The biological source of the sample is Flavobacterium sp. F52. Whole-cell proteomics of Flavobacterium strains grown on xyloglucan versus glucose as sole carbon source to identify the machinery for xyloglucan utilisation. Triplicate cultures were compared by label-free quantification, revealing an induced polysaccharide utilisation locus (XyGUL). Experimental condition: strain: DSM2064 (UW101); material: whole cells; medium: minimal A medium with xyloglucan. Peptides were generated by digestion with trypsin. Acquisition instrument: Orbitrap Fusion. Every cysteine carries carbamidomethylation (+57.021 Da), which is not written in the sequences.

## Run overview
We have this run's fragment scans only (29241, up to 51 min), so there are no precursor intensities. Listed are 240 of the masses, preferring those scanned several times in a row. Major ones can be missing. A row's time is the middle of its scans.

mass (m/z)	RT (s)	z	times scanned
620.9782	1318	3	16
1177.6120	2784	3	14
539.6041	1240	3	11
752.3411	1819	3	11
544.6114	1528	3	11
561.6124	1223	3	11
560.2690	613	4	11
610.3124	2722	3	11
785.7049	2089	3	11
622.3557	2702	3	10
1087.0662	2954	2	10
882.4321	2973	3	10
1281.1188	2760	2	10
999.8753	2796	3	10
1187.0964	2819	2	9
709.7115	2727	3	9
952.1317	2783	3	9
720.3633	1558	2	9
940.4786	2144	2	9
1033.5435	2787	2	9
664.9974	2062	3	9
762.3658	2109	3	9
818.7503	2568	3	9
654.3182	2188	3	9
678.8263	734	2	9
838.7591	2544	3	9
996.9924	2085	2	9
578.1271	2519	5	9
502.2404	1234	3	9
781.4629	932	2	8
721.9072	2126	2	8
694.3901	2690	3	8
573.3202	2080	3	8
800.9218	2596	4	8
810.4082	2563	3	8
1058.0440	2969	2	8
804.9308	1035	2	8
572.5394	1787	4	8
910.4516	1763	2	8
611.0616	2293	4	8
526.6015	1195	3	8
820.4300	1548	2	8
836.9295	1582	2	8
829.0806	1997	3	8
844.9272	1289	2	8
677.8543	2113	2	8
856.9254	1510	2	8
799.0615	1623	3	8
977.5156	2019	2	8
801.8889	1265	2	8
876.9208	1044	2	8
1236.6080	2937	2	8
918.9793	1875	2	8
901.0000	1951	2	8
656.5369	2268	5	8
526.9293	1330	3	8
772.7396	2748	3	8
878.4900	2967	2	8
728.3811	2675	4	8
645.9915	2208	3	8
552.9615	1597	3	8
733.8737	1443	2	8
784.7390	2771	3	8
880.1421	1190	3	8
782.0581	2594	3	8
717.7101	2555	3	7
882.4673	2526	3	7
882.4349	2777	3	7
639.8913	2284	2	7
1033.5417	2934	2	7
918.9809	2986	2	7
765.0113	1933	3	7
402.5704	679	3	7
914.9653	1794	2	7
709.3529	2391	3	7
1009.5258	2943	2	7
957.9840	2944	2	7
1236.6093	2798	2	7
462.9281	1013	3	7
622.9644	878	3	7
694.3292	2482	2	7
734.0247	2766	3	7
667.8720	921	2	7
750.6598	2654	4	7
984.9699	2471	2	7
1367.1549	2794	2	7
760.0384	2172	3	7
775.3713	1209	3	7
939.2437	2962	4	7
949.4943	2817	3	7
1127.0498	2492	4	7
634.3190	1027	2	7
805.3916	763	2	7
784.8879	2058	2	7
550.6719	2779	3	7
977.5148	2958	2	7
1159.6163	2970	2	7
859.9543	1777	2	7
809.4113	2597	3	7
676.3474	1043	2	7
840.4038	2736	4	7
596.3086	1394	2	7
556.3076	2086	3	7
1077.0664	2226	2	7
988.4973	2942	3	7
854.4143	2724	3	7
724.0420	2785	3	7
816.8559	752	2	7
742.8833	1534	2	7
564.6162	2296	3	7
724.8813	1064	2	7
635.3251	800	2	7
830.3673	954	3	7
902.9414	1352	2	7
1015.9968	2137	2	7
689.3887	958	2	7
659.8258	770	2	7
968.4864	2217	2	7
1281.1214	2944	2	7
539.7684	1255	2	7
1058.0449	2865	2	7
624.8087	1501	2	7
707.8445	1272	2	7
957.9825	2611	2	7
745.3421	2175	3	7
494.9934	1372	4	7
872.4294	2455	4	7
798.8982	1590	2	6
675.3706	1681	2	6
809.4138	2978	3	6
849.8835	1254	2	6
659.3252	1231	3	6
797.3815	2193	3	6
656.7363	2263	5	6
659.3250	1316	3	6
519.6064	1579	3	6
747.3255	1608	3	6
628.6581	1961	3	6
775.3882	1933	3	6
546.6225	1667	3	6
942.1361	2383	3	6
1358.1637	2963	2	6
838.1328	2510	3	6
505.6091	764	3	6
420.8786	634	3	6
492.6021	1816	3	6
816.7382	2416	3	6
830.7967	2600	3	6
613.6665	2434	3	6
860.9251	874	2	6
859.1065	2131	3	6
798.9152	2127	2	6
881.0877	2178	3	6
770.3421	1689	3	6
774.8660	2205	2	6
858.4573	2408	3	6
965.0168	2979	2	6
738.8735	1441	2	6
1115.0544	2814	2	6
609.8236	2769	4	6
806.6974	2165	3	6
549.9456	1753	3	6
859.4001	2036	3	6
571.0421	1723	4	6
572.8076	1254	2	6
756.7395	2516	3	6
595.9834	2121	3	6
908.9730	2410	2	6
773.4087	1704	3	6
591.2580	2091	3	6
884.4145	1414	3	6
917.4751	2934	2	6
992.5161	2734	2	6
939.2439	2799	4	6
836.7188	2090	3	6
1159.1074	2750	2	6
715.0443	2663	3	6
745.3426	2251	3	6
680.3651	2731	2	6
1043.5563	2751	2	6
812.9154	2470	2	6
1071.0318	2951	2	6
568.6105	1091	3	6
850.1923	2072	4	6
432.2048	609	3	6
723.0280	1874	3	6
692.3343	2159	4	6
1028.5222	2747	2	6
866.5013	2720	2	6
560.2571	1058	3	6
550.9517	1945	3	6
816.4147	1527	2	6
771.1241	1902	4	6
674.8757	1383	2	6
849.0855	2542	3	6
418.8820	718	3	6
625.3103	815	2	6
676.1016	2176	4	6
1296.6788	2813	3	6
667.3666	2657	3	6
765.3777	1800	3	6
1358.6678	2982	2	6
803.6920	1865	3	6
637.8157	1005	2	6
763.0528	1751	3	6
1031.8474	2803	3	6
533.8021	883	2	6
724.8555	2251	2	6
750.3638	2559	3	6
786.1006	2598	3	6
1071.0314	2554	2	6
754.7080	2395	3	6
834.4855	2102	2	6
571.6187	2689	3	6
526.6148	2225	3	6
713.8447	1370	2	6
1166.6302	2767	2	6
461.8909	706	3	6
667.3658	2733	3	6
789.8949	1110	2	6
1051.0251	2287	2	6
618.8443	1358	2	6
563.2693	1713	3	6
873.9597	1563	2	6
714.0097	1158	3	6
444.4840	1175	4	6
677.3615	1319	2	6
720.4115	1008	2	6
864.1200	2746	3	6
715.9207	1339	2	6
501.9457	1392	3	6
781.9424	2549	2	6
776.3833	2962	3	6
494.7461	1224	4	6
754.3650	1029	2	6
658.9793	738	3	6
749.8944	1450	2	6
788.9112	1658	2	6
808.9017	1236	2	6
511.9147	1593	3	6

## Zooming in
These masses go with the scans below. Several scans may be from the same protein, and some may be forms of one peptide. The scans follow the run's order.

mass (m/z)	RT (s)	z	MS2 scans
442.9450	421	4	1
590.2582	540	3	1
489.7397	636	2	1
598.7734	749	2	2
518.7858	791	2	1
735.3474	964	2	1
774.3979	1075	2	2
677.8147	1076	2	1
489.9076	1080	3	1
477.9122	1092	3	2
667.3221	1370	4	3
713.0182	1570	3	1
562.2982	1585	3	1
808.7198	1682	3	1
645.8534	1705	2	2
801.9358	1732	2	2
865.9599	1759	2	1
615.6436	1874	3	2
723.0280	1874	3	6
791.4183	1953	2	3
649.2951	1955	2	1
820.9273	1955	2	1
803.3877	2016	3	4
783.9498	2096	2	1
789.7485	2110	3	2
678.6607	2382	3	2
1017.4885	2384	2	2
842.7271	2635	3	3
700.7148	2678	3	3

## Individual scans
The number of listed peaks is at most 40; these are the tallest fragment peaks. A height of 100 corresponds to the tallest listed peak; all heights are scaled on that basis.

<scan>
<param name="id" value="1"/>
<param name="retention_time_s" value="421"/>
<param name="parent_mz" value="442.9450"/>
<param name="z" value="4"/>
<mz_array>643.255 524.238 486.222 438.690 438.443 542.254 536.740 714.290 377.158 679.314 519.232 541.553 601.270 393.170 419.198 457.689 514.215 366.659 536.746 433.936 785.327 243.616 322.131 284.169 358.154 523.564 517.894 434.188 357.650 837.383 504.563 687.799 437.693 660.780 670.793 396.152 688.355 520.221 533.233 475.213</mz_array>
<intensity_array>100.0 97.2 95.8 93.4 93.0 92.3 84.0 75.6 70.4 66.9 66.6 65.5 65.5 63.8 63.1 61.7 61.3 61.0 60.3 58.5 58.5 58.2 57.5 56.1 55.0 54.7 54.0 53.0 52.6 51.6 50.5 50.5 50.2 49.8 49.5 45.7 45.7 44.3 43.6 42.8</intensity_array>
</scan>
Peak labels: 284.169 y2; 322.131 b6-H2O++; 357.650 b7-H2O++; 366.659 b7++; 377.158 b4-H2O; 393.170 b8-H2O++; 396.152 internal HEE; 419.198 y7++; 438.443 precursor-H2O++++; 438.690 precursor-NH3++++; 457.689 b9-H2O++; 475.213 y8-NH3++; 504.563 y13+++; 514.215 b5-H2O; 519.232 y9++; 523.564 y14+++; 524.238 y4-H2O; 541.553 b15+++; 542.254 y4; 643.255 b6-H2O; 679.314 y5; 687.799 y12++; 714.290 b7-H2O; 785.327 b8-H2O; 837.383 y7
Leading candidate: EAGHHEAAEASHEEHK
Est. probability: 99%

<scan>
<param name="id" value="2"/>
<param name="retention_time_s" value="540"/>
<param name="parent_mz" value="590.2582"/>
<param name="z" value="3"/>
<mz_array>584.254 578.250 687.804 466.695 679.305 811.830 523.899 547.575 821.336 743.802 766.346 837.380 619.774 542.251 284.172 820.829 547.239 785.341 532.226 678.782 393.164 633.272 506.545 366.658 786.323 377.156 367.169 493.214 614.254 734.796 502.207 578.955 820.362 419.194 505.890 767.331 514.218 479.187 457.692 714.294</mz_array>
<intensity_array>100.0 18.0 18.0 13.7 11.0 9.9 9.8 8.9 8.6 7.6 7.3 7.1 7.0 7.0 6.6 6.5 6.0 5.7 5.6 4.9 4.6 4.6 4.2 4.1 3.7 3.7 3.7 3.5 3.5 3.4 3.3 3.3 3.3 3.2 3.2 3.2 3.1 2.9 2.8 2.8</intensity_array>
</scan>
The same neutral mass as scan 1, at another charge, but 2 min later. Shared peaks include that scan's b7++, y2, y4, y5, y7, y7++ and y12++.
Peak labels: 284.172 y2; 366.658 b7++; 377.156 b4-H2O; 393.164 b8-H2O++; 419.194 y7++; 457.692 b9-H2O++; 466.695 b9++; 493.214 b10-H2O++; 502.207 b10++; 514.218 b5-H2O; 532.226 b5; 542.251 y4; 547.239 y15+++; 547.575 y15+++ isotope; 584.254 precursor-H2O+++; 614.254 b12++; 678.782 b13++; 679.305 y5; 687.804 y12++; 714.294 b7-H2O; 766.346 y6; 785.341 b8-H2O; 811.830 b15++; 820.362 y15++; 837.380 y7
Leading candidate: EAGHHEAAEASHEEHK
Est. probability: 99%

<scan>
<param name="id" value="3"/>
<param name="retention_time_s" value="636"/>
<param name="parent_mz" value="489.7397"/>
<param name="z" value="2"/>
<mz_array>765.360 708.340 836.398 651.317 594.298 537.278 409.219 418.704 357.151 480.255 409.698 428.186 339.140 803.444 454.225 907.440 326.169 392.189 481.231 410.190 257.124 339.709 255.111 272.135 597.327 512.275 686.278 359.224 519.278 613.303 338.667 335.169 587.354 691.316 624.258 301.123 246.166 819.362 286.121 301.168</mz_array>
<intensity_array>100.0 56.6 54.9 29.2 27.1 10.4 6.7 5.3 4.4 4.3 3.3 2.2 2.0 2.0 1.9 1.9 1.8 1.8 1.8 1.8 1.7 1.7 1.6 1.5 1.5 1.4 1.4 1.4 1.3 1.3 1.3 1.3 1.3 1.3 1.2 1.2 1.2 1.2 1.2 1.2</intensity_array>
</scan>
Peak labels: 257.124 internal AAGG; 326.169 y7++; 392.189 y3-NH3; 409.219 y3; 410.190 y10-NH3++; 418.704 y10++; 454.225 y11++; 480.255 y4; 481.231 precursor-NH3++; 537.278 y5; 594.298 y6; 651.317 y7; 691.316 y8-NH3; 708.340 y8; 765.360 y9; 819.362 y10-NH3; 836.398 y10; 907.440 y11
Leading candidate: AAAGGGGGAYAR
Est. probability: 99%

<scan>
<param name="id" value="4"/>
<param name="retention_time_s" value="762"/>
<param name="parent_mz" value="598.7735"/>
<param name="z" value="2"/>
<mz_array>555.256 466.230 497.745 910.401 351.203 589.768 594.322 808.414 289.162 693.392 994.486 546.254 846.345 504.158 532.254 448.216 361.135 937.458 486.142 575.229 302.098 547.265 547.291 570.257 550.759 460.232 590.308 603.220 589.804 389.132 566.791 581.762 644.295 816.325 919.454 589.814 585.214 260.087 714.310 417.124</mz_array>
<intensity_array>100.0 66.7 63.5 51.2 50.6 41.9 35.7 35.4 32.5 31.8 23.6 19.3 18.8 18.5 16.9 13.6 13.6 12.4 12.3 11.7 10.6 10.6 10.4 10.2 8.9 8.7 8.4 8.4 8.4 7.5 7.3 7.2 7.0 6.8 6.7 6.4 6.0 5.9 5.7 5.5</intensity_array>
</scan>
Peak labels: nothing assigned
Leading candidate: no confident match
Seems to contain ions of: SNGEDVKDGFK/2 at m/z 598.28, with 351.203 y3; 466.230 y4; 594.322 y5; 693.392 y6; 937.458 y8; 994.486 y9

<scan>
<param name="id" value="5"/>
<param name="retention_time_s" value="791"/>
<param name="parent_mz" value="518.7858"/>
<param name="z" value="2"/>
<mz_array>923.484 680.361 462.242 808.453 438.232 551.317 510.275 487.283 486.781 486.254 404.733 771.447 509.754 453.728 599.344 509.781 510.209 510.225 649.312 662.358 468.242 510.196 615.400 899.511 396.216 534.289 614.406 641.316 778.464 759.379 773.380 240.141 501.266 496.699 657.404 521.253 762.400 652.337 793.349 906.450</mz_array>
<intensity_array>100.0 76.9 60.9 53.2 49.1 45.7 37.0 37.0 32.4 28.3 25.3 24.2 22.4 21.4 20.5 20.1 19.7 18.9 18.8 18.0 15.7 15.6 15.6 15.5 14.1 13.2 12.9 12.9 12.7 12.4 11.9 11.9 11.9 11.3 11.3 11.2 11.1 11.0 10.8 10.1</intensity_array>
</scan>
Peak labels: 396.216 y6-NH3++; 404.733 y6++; 438.232 y3; 453.728 y7-NH3++; 462.242 y7++; 468.242 b4-H2O; 486.254 b4; 509.781 precursor-H2O++; 510.275 precursor-NH3++; 534.289 y4-NH3; 551.317 y4; 599.344 b5; 662.358 y5-H2O; 680.361 y5; 762.400 b6; 808.453 y6; 906.450 y7-NH3; 923.484 y7
Leading candidate: IDKELYQK
Est. probability: 99%

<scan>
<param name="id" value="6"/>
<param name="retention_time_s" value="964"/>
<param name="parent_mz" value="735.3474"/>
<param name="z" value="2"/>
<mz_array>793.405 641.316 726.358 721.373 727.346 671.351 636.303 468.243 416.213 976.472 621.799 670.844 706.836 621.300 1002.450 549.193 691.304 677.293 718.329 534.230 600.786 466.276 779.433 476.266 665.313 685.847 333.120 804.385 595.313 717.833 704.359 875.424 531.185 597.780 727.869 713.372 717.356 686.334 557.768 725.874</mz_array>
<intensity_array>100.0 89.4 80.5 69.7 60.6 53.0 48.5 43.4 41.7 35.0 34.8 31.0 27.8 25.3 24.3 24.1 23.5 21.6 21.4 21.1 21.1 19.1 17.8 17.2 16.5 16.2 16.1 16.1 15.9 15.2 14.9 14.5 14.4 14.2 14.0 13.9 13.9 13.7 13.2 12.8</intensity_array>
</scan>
Peak labels: 333.120 b4; 468.243 y4; 531.185 b6-H2O; 549.193 b6; 641.316 y12++; 677.293 b7; 706.836 y13++; 793.405 y7; 1002.450 b10
Leading candidate: GMGSSEKPLDGYTK
Est. probability: 90%

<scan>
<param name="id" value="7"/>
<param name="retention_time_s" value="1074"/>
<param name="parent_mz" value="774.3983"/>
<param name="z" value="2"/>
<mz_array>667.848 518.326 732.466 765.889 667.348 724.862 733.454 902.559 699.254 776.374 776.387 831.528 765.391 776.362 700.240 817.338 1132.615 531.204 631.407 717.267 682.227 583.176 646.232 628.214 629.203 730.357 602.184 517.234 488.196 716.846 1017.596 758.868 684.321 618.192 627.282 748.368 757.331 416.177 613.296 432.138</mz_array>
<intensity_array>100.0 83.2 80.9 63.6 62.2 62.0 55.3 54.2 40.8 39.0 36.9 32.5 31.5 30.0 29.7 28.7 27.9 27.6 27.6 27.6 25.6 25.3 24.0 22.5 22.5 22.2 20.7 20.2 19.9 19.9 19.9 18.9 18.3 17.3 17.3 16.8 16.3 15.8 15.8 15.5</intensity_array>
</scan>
Peak labels: 416.177 b4; 432.138 internal DNSD; 518.326 y5; 531.204 b5; 628.214 b6-H2O; 629.203 b6-NH3; 631.407 y6; 646.232 b6; 667.348 y13++; 667.848 y13++ isotope; 699.254 b7-H2O; 700.240 b7-NH3; 717.267 b7; 724.862 y14++; 732.466 y7; 765.391 precursor-H2O++; 765.889 precursor-NH3++; 831.528 y8; 902.559 y9; 1017.596 y10; 1132.615 y11
Leading candidate: VDNSDDAVTISVGKK
Est. probability: 99%

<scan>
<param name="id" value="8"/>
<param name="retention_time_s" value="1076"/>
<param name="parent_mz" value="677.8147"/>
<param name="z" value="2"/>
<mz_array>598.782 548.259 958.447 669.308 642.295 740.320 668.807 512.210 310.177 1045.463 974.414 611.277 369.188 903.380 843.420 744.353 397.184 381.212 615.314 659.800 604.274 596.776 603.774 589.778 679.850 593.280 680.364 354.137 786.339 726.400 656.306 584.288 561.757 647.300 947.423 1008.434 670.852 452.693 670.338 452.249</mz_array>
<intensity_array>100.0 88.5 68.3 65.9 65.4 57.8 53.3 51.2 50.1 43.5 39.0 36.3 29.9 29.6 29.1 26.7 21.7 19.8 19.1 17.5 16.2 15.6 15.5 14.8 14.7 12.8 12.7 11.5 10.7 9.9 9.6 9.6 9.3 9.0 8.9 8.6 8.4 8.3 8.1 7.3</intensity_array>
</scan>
Peak labels: 310.177 y2; 354.137 internal THD; 369.188 a4; 381.212 y3; 397.184 b4; 452.249 y4; 512.210 b5; 548.259 y9++; 589.778 y10-H2O++; 598.782 y10++; 611.277 b6; 615.314 y5; 642.295 y11++; 668.807 precursor-H2O++; 669.308 precursor-NH3++; 740.320 b7; 744.353 y6; 843.420 y7; 903.380 b8; 958.447 y8; 974.414 b9; 1045.463 b10
Leading candidate: ASTHDVEYAAYK
Est. probability: 99%

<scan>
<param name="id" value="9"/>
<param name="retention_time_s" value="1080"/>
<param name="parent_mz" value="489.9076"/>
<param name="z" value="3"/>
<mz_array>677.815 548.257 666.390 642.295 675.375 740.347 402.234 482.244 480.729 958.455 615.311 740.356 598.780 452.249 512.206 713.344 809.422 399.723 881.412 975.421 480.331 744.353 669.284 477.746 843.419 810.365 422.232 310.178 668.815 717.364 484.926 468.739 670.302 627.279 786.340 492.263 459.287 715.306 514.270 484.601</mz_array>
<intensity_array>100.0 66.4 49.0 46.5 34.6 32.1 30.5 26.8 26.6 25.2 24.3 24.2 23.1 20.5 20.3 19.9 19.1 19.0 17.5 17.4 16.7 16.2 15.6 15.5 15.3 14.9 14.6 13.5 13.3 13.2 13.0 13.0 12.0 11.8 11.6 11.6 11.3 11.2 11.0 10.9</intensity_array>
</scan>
Against scan 8, this peptide measures about 113.09 Da heavier. Shared peaks include that scan's y4, y5, y6, y7, y8, y9++, y10++ and y11++.
Peak labels: 310.178 y2; 452.249 y4; 548.257 y9++; 598.780 y10++; 615.311 y5; 642.295 y11++; 668.815 y12-H2O++; 677.815 y12++; 744.353 y6; 843.419 y7; 958.455 y8
Leading candidate: LASTHDVEYAAYK
Est. probability: 99%

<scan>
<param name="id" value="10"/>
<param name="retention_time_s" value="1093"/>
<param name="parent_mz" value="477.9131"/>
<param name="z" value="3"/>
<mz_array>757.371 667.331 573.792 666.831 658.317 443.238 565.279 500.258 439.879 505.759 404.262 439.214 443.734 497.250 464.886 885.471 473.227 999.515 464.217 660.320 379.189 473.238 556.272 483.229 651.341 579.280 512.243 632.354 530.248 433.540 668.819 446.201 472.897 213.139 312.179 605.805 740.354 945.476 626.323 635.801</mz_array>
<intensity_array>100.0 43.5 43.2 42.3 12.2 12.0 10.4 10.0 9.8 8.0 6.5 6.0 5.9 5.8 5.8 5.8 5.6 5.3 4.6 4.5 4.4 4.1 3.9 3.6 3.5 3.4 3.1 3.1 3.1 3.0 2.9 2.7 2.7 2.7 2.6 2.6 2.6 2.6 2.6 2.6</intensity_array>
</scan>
Peak labels: 312.179 y2; 379.189 y6++; 443.238 y7++; 446.201 internal PYNA; 500.258 y8++; 565.279 y9-NH3++; 573.792 y9++; 658.317 y10-NH3++; 660.320 y5; 666.831 y10++; 667.331 y10++ isotope; 757.371 y6; 885.471 y7; 999.515 y8
Leading candidate: VWFNKPYNAHR
Est. probability: 99%

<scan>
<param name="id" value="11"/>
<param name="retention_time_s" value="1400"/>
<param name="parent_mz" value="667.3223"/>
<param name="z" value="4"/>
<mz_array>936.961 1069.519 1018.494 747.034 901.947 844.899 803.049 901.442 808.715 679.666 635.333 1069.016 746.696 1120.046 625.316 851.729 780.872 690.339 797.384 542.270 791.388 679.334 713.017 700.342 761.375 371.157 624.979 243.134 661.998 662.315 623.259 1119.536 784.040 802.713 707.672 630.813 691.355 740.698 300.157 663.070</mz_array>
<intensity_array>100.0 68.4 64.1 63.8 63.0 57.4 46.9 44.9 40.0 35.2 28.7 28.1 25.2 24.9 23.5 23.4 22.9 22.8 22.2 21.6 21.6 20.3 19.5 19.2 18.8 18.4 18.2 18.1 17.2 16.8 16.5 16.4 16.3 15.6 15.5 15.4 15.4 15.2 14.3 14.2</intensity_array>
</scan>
Peak labels: 243.134 b2; 300.157 b3; 542.270 internal IQYH; 624.979 y16+++; 625.316 y16+++ isotope; 630.813 y11++; 635.333 y6; 663.070 precursor-NH3++++; 679.334 y17+++; 679.666 y17+++ isotope; 690.339 y12-H2O++; 713.017 y18+++; 746.696 y19+++; 747.034 y19+++ isotope; 780.872 y13++; 808.715 y21+++; 844.899 y14++; 851.729 y22+++; 901.442 y15++; 901.947 y15++ isotope; 936.961 y16++; 1018.494 y17++; 1069.016 y18++; 1069.519 y18++ isotope; 1119.536 y19++; 1120.046 y19++ isotope
Leading candidate: IEGETTYAIQYHPEVYHSTDGKK
Est. probability: 99%

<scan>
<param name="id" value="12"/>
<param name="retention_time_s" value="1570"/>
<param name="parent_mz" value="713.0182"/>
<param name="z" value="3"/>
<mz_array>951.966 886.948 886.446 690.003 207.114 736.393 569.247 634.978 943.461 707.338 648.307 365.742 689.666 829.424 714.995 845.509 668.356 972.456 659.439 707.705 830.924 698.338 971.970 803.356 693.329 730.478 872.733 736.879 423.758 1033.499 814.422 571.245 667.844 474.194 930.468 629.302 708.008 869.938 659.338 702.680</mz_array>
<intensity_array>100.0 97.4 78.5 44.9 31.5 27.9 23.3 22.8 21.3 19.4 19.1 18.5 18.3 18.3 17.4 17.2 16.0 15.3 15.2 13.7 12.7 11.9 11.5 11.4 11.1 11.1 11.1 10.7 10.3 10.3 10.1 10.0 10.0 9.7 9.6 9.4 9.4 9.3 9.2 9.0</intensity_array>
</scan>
Peak labels: nothing assigned
Leading candidate: unassigned

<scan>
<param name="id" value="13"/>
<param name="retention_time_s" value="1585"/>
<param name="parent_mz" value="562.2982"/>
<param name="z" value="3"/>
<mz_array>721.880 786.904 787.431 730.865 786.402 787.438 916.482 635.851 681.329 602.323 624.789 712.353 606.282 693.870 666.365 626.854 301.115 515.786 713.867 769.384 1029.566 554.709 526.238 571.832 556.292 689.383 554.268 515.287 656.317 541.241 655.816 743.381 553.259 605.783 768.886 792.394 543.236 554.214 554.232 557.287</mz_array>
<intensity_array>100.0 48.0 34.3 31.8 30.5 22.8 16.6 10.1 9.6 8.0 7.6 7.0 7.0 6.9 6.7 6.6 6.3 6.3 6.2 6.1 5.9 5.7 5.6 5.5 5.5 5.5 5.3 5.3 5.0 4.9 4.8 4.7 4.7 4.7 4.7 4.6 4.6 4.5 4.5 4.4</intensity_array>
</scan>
Peak labels: 301.115 internal GDQ; 515.287 y9++; 515.786 y9++ isotope; 543.236 b5; 556.292 precursor-H2O+++; 571.832 y10++; 602.323 y5; 626.854 y11-H2O++; 635.851 y11++; 656.317 b6; 721.880 y13++; 786.402 y14++; 786.904 y14++ isotope; 787.438 y7; 916.482 y8; 1029.566 y9
Leading candidate: LEGDQLLEGKQDALR
Est. probability: 99%

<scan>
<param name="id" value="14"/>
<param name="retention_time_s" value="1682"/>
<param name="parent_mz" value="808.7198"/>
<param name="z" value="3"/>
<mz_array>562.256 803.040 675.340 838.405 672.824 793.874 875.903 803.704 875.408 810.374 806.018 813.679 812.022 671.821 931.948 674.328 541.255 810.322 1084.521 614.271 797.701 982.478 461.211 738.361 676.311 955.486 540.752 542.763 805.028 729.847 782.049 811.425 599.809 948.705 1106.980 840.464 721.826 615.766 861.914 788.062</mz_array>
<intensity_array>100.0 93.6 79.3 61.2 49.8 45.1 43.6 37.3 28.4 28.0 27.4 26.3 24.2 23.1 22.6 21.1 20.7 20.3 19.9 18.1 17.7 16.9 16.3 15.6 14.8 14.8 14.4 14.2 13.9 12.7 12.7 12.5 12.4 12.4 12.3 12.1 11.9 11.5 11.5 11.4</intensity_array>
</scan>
Peak labels: 461.211 y4; 540.752 y9++; 542.763 b9++; 562.256 y5; 614.271 y10++; 672.824 b11++; 675.340 y6; 729.847 b12++; 793.874 b13++; 803.040 precursor-NH3+++; 838.405 y7; 840.464 b7; 875.408 b14++; 875.903 b14++ isotope; 931.948 b15++; 955.486 b8; 982.478 b16++; 1084.521 b9
Leading candidate: IVLRDENDELM(ox)NQYLTNN(deam)GR
Est. probability: 85%
Also possible: IVLRDENDELM(ox)NQYLTN(deam)NGR 10%
Too few site-determining ions to place the modification firmly.

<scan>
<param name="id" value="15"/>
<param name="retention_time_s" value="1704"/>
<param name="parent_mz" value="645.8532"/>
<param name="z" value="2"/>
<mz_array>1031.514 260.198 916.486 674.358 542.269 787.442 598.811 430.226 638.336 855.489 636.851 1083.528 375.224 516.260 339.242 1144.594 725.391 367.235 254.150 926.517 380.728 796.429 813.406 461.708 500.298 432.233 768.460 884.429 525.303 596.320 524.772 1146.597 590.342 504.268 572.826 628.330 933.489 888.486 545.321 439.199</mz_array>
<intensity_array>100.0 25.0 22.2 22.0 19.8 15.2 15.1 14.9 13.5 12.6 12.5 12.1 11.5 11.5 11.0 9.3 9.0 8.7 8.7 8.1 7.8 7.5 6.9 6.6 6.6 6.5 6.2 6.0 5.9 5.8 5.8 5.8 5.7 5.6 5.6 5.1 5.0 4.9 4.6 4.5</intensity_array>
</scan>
Peak labels: 260.198 y2; 375.224 y3; 432.233 b4; 504.268 y4; 516.260 b9++; 545.321 b5; 636.851 precursor-H2O++; 674.358 b6; 787.442 b7; 888.486 a8; 916.486 b8; 1031.514 b9; 1144.594 b10
Leading candidate: FAGRLEIEDLK
Est. probability: 99%

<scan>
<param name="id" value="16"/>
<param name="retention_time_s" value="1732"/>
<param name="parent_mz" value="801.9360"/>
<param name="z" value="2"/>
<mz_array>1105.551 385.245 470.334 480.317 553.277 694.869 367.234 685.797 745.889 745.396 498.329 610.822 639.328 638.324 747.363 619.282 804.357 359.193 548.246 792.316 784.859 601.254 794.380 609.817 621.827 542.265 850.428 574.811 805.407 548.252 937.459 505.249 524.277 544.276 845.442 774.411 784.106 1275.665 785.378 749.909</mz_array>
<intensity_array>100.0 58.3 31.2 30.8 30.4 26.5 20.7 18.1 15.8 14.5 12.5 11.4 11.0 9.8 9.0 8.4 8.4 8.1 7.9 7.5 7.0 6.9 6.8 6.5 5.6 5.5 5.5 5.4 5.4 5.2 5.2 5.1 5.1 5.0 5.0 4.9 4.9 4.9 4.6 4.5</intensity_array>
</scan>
Peak labels: 359.193 y3; 367.234 b4-H2O; 385.245 b4; 470.334 a5; 480.317 b5-H2O; 498.329 b5; 544.276 y10-H2O++; 553.277 y10++; 609.817 y11++; 638.324 y12++; 694.869 y13++; 745.396 y14++; 850.428 y7; 937.459 y8; 1105.551 y10; 1275.665 y12
Leading candidate: ITIGLPASYEAKPDK
Est. probability: 99%

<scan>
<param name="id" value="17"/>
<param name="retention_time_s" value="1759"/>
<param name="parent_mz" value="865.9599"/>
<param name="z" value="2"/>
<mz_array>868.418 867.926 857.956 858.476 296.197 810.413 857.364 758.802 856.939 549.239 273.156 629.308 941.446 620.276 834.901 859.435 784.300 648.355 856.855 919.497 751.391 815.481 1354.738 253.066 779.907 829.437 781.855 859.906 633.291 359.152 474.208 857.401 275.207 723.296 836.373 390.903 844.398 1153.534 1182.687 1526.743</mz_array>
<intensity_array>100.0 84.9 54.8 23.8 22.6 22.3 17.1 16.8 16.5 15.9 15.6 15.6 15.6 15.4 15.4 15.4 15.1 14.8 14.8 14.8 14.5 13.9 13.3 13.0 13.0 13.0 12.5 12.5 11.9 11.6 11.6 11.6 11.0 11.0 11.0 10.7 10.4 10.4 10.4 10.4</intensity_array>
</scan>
Peak labels: 549.239 b4; 620.276 b5; 1182.687 y12
Leading candidate: NRYDASVPVVVGEVAR
Est. probability: 60%

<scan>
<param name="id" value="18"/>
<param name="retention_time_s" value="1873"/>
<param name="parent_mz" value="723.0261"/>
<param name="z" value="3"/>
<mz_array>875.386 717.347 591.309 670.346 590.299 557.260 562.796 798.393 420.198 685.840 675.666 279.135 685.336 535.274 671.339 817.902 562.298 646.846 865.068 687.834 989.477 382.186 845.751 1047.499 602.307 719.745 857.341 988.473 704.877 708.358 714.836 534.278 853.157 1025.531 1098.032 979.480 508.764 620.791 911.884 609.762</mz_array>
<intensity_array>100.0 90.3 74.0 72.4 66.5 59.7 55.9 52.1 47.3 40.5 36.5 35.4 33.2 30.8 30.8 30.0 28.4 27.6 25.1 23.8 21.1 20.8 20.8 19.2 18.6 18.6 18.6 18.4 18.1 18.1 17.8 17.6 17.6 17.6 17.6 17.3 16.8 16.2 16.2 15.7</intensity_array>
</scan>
Peak labels: 279.135 y4++; 420.198 y3; 534.278 b4; 557.260 y4; 590.299 y10++; 646.846 y11++; 670.346 y5; 685.336 b12++; 685.840 b12++ isotope; 717.347 precursor-NH3+++; 798.393 y6; 875.386 b7; 988.473 b8; 989.477 b8 isotope; 1025.531 y8
Leading candidate: RTFEPEDIGPNIQLHMNR
Est. probability: 90%

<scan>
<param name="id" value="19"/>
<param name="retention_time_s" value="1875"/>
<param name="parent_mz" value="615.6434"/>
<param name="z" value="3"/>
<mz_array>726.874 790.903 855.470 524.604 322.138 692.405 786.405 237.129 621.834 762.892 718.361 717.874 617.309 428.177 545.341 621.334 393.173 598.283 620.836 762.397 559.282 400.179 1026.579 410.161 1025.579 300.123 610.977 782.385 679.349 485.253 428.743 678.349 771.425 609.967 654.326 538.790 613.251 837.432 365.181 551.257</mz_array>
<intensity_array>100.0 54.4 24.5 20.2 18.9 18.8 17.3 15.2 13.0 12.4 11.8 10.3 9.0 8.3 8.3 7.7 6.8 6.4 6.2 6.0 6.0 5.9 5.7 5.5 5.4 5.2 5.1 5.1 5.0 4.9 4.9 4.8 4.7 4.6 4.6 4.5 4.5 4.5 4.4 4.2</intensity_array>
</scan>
Peak labels: 322.138 b3; 365.181 a4; 393.173 b4; 428.177 internal PDSQ; 545.341 y4; 598.283 internal PDSQGI; 609.967 precursor-NH3+++; 620.836 y10++; 621.334 y10++ isotope; 678.349 y11++; 692.405 y5; 717.874 y12-H2O++; 718.361 y12-NH3++; 726.874 y12++; 762.397 y13++; 782.385 y14-NH3++; 790.903 y14++; 855.470 y6; 1025.579 y8; 1026.579 y8 isotope
Leading candidate: TYGAPDSQGIYFELRK
Est. probability: 99%

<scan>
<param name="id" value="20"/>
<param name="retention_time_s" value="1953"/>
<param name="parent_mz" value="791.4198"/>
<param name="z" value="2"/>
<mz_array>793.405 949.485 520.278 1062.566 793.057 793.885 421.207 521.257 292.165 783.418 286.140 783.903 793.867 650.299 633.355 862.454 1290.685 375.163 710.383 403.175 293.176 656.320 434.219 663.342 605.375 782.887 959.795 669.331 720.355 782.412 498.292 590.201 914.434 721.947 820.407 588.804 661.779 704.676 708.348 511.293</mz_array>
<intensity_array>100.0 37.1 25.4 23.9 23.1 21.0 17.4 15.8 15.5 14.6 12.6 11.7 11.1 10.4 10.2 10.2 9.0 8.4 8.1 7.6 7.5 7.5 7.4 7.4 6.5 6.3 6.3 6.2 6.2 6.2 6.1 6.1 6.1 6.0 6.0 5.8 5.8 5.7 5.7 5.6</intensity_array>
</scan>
Peak labels: 292.165 b2; 421.207 b3; 434.219 y4; 520.278 b4; 521.257 y5; 633.355 b5; 650.299 y6; 782.412 precursor-H2O++; 862.454 y8; 949.485 y9; 1062.566 y10; 1290.685 y12
Leading candidate: YKEVLSVLESATDK
Est. probability: 99%

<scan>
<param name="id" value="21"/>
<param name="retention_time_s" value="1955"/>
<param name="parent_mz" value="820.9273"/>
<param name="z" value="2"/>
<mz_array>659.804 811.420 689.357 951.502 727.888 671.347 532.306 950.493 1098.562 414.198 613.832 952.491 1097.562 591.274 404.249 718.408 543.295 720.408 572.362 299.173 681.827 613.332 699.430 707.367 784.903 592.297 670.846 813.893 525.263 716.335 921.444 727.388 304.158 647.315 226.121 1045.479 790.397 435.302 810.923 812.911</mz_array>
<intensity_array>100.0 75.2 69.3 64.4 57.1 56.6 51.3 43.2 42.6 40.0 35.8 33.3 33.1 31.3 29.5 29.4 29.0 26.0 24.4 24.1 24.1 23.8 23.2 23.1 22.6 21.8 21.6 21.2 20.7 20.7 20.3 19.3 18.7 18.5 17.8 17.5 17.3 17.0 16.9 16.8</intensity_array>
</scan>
Peak labels: nothing assigned
Leading candidate: no confident match
Seems to contain ions of: ANLDKFMTSVQGSIK/2 at m/z 819.92, with 299.173 b3; 404.249 y4; 414.198 b4; 532.306 y5; 689.357 b6; 718.408 y7; 921.444 b8; 950.493 y9; 1097.562 y10

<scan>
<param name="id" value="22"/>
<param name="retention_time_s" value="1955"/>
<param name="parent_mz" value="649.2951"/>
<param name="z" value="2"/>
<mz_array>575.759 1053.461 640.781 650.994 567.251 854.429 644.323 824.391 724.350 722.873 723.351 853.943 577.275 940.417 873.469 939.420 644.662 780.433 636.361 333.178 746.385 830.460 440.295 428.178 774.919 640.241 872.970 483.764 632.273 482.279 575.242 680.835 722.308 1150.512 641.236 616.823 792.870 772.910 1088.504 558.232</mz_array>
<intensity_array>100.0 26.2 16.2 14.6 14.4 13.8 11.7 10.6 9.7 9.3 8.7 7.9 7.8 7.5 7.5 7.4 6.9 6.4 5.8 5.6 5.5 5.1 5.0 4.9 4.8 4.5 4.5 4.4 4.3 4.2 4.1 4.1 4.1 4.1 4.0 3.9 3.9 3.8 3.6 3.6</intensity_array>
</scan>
Peak labels: 333.178 y3; 428.178 internal PNDT; 567.251 y10-NH3++; 575.242 b5; 575.759 y10++; 640.781 precursor-NH3++; 722.308 b6; 723.351 y6; 824.391 y7; 939.420 y8; 940.417 y8 isotope; 1053.461 y9; 1150.512 y10
Leading candidate: FPNDTFGWEGK
Est. probability: 99%

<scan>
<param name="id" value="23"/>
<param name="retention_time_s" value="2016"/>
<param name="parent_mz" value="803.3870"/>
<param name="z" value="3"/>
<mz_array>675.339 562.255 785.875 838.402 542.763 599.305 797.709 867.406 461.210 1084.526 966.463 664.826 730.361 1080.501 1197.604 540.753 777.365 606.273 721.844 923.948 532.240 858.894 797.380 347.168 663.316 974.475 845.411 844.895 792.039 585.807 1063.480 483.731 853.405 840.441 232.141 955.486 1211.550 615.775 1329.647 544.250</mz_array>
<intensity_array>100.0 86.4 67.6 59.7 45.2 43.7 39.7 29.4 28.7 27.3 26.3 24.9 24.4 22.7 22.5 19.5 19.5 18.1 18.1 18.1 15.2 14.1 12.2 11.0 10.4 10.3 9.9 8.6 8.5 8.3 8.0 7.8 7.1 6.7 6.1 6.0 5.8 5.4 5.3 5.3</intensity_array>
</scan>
Against scan 14, this peptide measures about 16.00 Da lighter. Recurring here: that scan's b8, b9, b9++, y4, y5, y6, y7 and y9++. Shifted by that mass, divided by the ion's charge: that scan's b11++ to 664.826, b12++ to 721.844, b13++ to 785.875, b14++ to 867.406, b15++ to 923.948.
Peak labels: 232.141 y2; 347.168 y3; 461.210 y4; 483.731 y8++; 532.240 y9-NH3++; 540.753 y9++; 542.763 b9++; 544.250 y5-H2O; 562.255 y5; 599.305 b10++; 606.273 y10++; 664.826 b11++; 675.339 y6; 721.844 b12++; 777.365 b13-NH3++; 785.875 b13++; 797.380 precursor-H2O+++; 797.709 precursor-NH3+++; 838.402 y7; 840.441 b7; 858.894 b14-NH3++; 867.406 b14++; 923.948 b15++; 955.486 b8; 966.463 y8; 974.475 b16++; 1063.480 y9-NH3; 1080.501 y9; 1084.526 b9; 1197.604 b10; 1211.550 y10
Leading candidate: IVLRDENDELMNQYLTNN(deam)GR
Est. probability: 95%

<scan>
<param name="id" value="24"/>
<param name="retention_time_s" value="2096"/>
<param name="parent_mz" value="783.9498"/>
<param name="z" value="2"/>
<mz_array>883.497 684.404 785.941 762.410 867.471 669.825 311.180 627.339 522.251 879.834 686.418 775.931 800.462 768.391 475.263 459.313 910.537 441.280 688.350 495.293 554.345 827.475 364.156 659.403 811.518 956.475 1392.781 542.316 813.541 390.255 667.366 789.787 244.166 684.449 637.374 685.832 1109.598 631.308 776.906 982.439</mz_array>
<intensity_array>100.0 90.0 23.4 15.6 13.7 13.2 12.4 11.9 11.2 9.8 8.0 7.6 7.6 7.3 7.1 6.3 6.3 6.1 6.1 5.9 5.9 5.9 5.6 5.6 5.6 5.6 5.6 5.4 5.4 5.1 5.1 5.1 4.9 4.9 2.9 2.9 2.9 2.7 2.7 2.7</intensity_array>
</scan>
Peak labels: 441.280 y4-NH3; 637.374 b7-H2O; 667.366 y6-NH3; 684.404 y6; 883.497 b9; 1109.598 b11; 1392.781 b14
Leading candidate: RVGATLGIDPELLGR
Est. probability: 60%

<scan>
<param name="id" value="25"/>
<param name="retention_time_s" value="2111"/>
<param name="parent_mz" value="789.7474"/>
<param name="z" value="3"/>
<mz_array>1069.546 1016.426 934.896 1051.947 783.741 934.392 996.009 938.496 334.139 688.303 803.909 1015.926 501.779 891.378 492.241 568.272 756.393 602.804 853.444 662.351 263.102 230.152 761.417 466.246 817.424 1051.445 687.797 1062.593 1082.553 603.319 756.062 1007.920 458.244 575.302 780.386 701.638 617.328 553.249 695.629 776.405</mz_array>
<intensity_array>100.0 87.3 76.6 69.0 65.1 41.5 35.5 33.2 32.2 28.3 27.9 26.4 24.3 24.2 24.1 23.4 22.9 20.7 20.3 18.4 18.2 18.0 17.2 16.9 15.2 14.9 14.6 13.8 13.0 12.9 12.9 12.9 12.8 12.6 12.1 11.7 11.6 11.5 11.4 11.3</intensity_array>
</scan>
Peak labels: 230.152 b2; 263.102 internal FD; 466.246 b9-H2O++; 492.241 b4; 501.779 y9++; 575.302 y5; 602.804 y11++; 662.351 b6; 756.062 y21+++; 756.393 y21+++ isotope; 761.417 b7; 783.741 precursor-H2O+++; 803.909 y15++; 817.424 y7; 853.444 y16++; 938.496 y18++; 996.009 y19++; 1069.546 y20++; 1082.553 b20++
Leading candidate: TKFDGIVSTITSN(deam)GKEIIEEGK
Est. probability: 95%

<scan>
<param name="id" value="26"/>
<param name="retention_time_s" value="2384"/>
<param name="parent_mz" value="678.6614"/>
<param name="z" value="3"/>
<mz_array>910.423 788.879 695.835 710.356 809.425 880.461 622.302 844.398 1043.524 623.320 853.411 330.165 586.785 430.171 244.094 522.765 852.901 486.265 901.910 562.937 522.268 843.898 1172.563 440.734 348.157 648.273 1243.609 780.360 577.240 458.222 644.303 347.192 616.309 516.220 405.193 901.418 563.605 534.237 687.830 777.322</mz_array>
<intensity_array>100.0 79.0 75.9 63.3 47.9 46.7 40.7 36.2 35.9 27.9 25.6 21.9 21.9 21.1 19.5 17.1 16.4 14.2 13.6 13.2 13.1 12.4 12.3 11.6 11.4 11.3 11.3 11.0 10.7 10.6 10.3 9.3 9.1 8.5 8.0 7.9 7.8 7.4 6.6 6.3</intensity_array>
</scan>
Peak labels: 244.094 internal DQ; 330.165 b3; 348.157 internal FAE; 405.193 internal WFA; 430.171 internal DQW; 440.734 y8++; 458.222 b4; 486.265 y4; 522.268 y9++; 522.765 y9++ isotope; 534.237 internal WFAE; 577.240 internal DQWF; 586.785 y10++; 616.309 a5; 622.302 y11++; 623.320 y5; 644.303 b5; 695.835 y12++; 710.356 y6; 780.360 y13-NH3++; 788.879 y13++; 809.425 y7; 843.898 y14-H2O++; 844.398 b7-H2O; 852.901 y14++; 880.461 y8; 901.418 y15-H2O++; 901.910 y15-NH3++; 910.423 y15++; 1043.524 y9; 1172.563 y10; 1243.609 y11
Leading candidate: TLDQWFAEYAVSHQNPK
Est. probability: 99%

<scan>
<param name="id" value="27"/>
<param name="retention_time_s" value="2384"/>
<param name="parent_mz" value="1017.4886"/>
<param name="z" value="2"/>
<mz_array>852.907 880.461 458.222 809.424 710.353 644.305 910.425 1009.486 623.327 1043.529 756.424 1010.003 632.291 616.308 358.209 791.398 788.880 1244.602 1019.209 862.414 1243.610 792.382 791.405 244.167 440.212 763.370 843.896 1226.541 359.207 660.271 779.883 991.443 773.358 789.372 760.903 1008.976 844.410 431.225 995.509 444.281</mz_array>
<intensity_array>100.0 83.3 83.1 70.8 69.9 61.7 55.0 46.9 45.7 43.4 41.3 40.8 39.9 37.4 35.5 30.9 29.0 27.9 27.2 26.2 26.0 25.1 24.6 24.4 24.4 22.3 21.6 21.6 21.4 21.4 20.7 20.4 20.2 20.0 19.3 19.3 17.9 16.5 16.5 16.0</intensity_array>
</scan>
The same neutral mass as scan 26, in a different charge state and at about the same time. Recurring here: scan 26's y6, y7, y8, y9, y11, y13++, y14++ and y15++.
Peak labels: 244.167 y2; 358.209 y3; 440.212 b4-H2O; 458.222 b4; 616.308 a5; 623.327 y5; 644.305 b5; 710.353 y6; 773.358 b6-H2O; 779.883 y13-H2O++; 788.880 y13++; 791.405 y7-H2O; 809.424 y7; 843.896 y14-H2O++; 844.410 b7-H2O; 852.907 y14++; 862.414 b7; 880.461 y8; 910.425 y15++; 991.443 b8; 1008.976 precursor-NH3++; 1043.529 y9; 1243.610 y11
Leading candidate: TLDQWFAEYAVSHQNPK
Est. probability: 99%

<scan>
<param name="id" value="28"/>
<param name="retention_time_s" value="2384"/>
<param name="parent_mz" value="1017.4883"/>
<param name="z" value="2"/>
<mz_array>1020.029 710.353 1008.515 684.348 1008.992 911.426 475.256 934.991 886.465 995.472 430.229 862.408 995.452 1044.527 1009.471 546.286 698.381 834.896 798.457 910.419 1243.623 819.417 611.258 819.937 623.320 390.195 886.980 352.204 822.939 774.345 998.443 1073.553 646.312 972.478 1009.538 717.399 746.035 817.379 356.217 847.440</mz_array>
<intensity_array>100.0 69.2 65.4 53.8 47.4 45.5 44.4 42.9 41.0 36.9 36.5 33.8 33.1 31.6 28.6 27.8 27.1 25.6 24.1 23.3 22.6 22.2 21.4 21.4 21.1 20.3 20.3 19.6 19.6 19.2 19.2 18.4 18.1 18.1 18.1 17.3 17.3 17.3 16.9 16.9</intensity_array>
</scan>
Same neutral mass as scan 26, at another charge and at about the same time. Recurring here: that scan's y5, y6, y11 and y15++.
Peak labels: 623.320 y5; 710.353 y6; 774.345 b6-NH3; 862.408 b7; 910.419 y15++; 1008.992 precursor-NH3++; 1243.623 y11
Leading candidate: TLDQWFAEYAVSHQNPK
Est. probability: 90%

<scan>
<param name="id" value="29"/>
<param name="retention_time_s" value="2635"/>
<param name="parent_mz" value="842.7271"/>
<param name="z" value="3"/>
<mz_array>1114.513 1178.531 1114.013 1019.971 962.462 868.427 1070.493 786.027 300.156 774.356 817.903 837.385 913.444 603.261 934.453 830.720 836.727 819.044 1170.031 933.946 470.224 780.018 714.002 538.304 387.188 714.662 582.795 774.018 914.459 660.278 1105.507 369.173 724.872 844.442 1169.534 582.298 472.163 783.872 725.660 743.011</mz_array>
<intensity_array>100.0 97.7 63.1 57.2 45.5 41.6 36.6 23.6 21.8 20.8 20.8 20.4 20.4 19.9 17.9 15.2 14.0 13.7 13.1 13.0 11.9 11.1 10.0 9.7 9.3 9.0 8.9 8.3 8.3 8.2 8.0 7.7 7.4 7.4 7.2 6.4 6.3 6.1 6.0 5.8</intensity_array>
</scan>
Peak labels: 300.156 b3; 369.173 b4-H2O; 387.188 b4; 470.224 b5-H2O; 538.304 y4; 582.298 y9++; 582.795 y9++ isotope; 603.261 b6; 660.278 b7; 724.872 y11++; 743.011 y19+++; 786.027 y20+++; 817.903 y13++; 819.044 y21+++; 836.727 precursor-H2O+++; 868.427 y14++; 913.444 y7; 933.946 y15++; 934.453 y15++ isotope; 962.462 y16++; 1019.971 y17++; 1070.493 y18++; 1105.507 y19-NH3++; 1114.013 y19++; 1114.513 y19++ isotope; 1169.534 y20-H2O++; 1170.031 y20-H2O++ isotope; 1178.531 y20++
Leading candidate: AVESTDGMTADWVHLPYDFLMK
Est. probability: 99%

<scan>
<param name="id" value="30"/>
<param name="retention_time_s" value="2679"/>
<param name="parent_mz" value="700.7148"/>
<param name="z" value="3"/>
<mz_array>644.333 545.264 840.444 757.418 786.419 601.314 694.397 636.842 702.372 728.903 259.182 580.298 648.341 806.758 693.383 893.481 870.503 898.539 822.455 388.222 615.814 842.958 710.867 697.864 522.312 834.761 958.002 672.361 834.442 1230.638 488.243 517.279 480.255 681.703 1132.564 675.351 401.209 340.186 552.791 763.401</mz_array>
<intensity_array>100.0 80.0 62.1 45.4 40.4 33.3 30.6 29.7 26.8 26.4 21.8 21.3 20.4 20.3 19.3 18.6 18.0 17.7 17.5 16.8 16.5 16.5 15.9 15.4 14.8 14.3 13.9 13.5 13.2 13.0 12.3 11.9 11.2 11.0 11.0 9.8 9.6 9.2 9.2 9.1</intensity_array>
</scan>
Peak labels: 401.209 y3; 488.243 y4; 545.264 y5; 615.814 b12++; 644.333 y6; 672.361 b13++; 681.703 y19+++; 728.903 b14++; 757.418 y7; 870.503 y8; 958.002 y18++; 1230.638 b12
Leading candidate: GKFDGLIDDLGVLIVGSPER
Est. probability: 90%

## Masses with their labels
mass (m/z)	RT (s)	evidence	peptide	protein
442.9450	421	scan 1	EAGHHEAAEASHEEHK	-
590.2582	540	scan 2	EAGHHEAAEASHEEHK	-
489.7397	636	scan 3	AAAGGGGGAYAR	-
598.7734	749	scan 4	unassigned	-
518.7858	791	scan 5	IDKELYQK	-
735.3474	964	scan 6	GMGSSEKPLDGYTK	-
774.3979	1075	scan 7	VDNSDDAVTISVGKK	-
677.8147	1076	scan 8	ASTHDVEYAAYK	guaA
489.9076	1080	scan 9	LASTHDVEYAAYK	guaA
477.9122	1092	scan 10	VWFNKPYNAHR	nqo3
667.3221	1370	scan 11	IEGETTYAIQYHPEVYHSTDGKK	guaA
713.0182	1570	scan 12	unassigned	-
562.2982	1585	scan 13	LEGDQLLEGKQDALR	5-methyltetrahydropteroyltriglutamate--homocysteine methyltransferase (A0ABY0LU14)
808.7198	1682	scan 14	IVLRDENDELM(ox)NQYLTNN(deam)GR (site uncertain)	-
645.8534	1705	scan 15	FAGRLEIEDLK	-
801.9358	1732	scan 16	ITIGLPASYEAKPDK	-
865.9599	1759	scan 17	NRYDASVPVVVGEVAR (uncertain)	5-methyltetrahydropteroyltriglutamate--homocysteine methyltransferase (A0ABY0LU14), if the peptide is right
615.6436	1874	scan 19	TYGAPDSQGIYFELRK	-
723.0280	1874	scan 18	RTFEPEDIGPNIQLHMNR	nqo3
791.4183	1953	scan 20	YKEVLSVLESATDK	Phosphate transport regulator related to PhoU (A0A1G5DR99)
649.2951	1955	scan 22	FPNDTFGWEGK	-
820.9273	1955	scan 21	unassigned	-
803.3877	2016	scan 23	IVLRDENDELMNQYLTNN(deam)GR	-
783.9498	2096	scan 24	RVGATLGIDPELLGR (uncertain)	guaA, if the peptide is right
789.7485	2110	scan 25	TKFDGIVSTITSN(deam)GKEIIEEGK	-
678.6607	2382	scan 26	TLDQWFAEYAVSHQNPK	-
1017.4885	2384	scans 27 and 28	TLDQWFAEYAVSHQNPK	-
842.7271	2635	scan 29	AVESTDGMTADWVHLPYDFLMK	guaA
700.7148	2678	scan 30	GKFDGLIDDLGVLIVGSPER	Luciferase (A0A444VZR2)

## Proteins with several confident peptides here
- Scans 8, 9, 11 and 29: 4 peptides of GMP synthase [glutamine-hydrolyzing] (guaA, A0A1G5E7M4, Flavobacterium anhuiense). These scans cover residues 143-178 and 458-479 of its 509 residues. Scan 24 may belong here too.
- Scans 10 and 18: 2 peptides of NADH dehydrogenase subunit G (nqo3, A0AAC9GIS6, Flavobacterium anhuiense). These scans cover residues 139-156 and 223-233 of its 343 residues.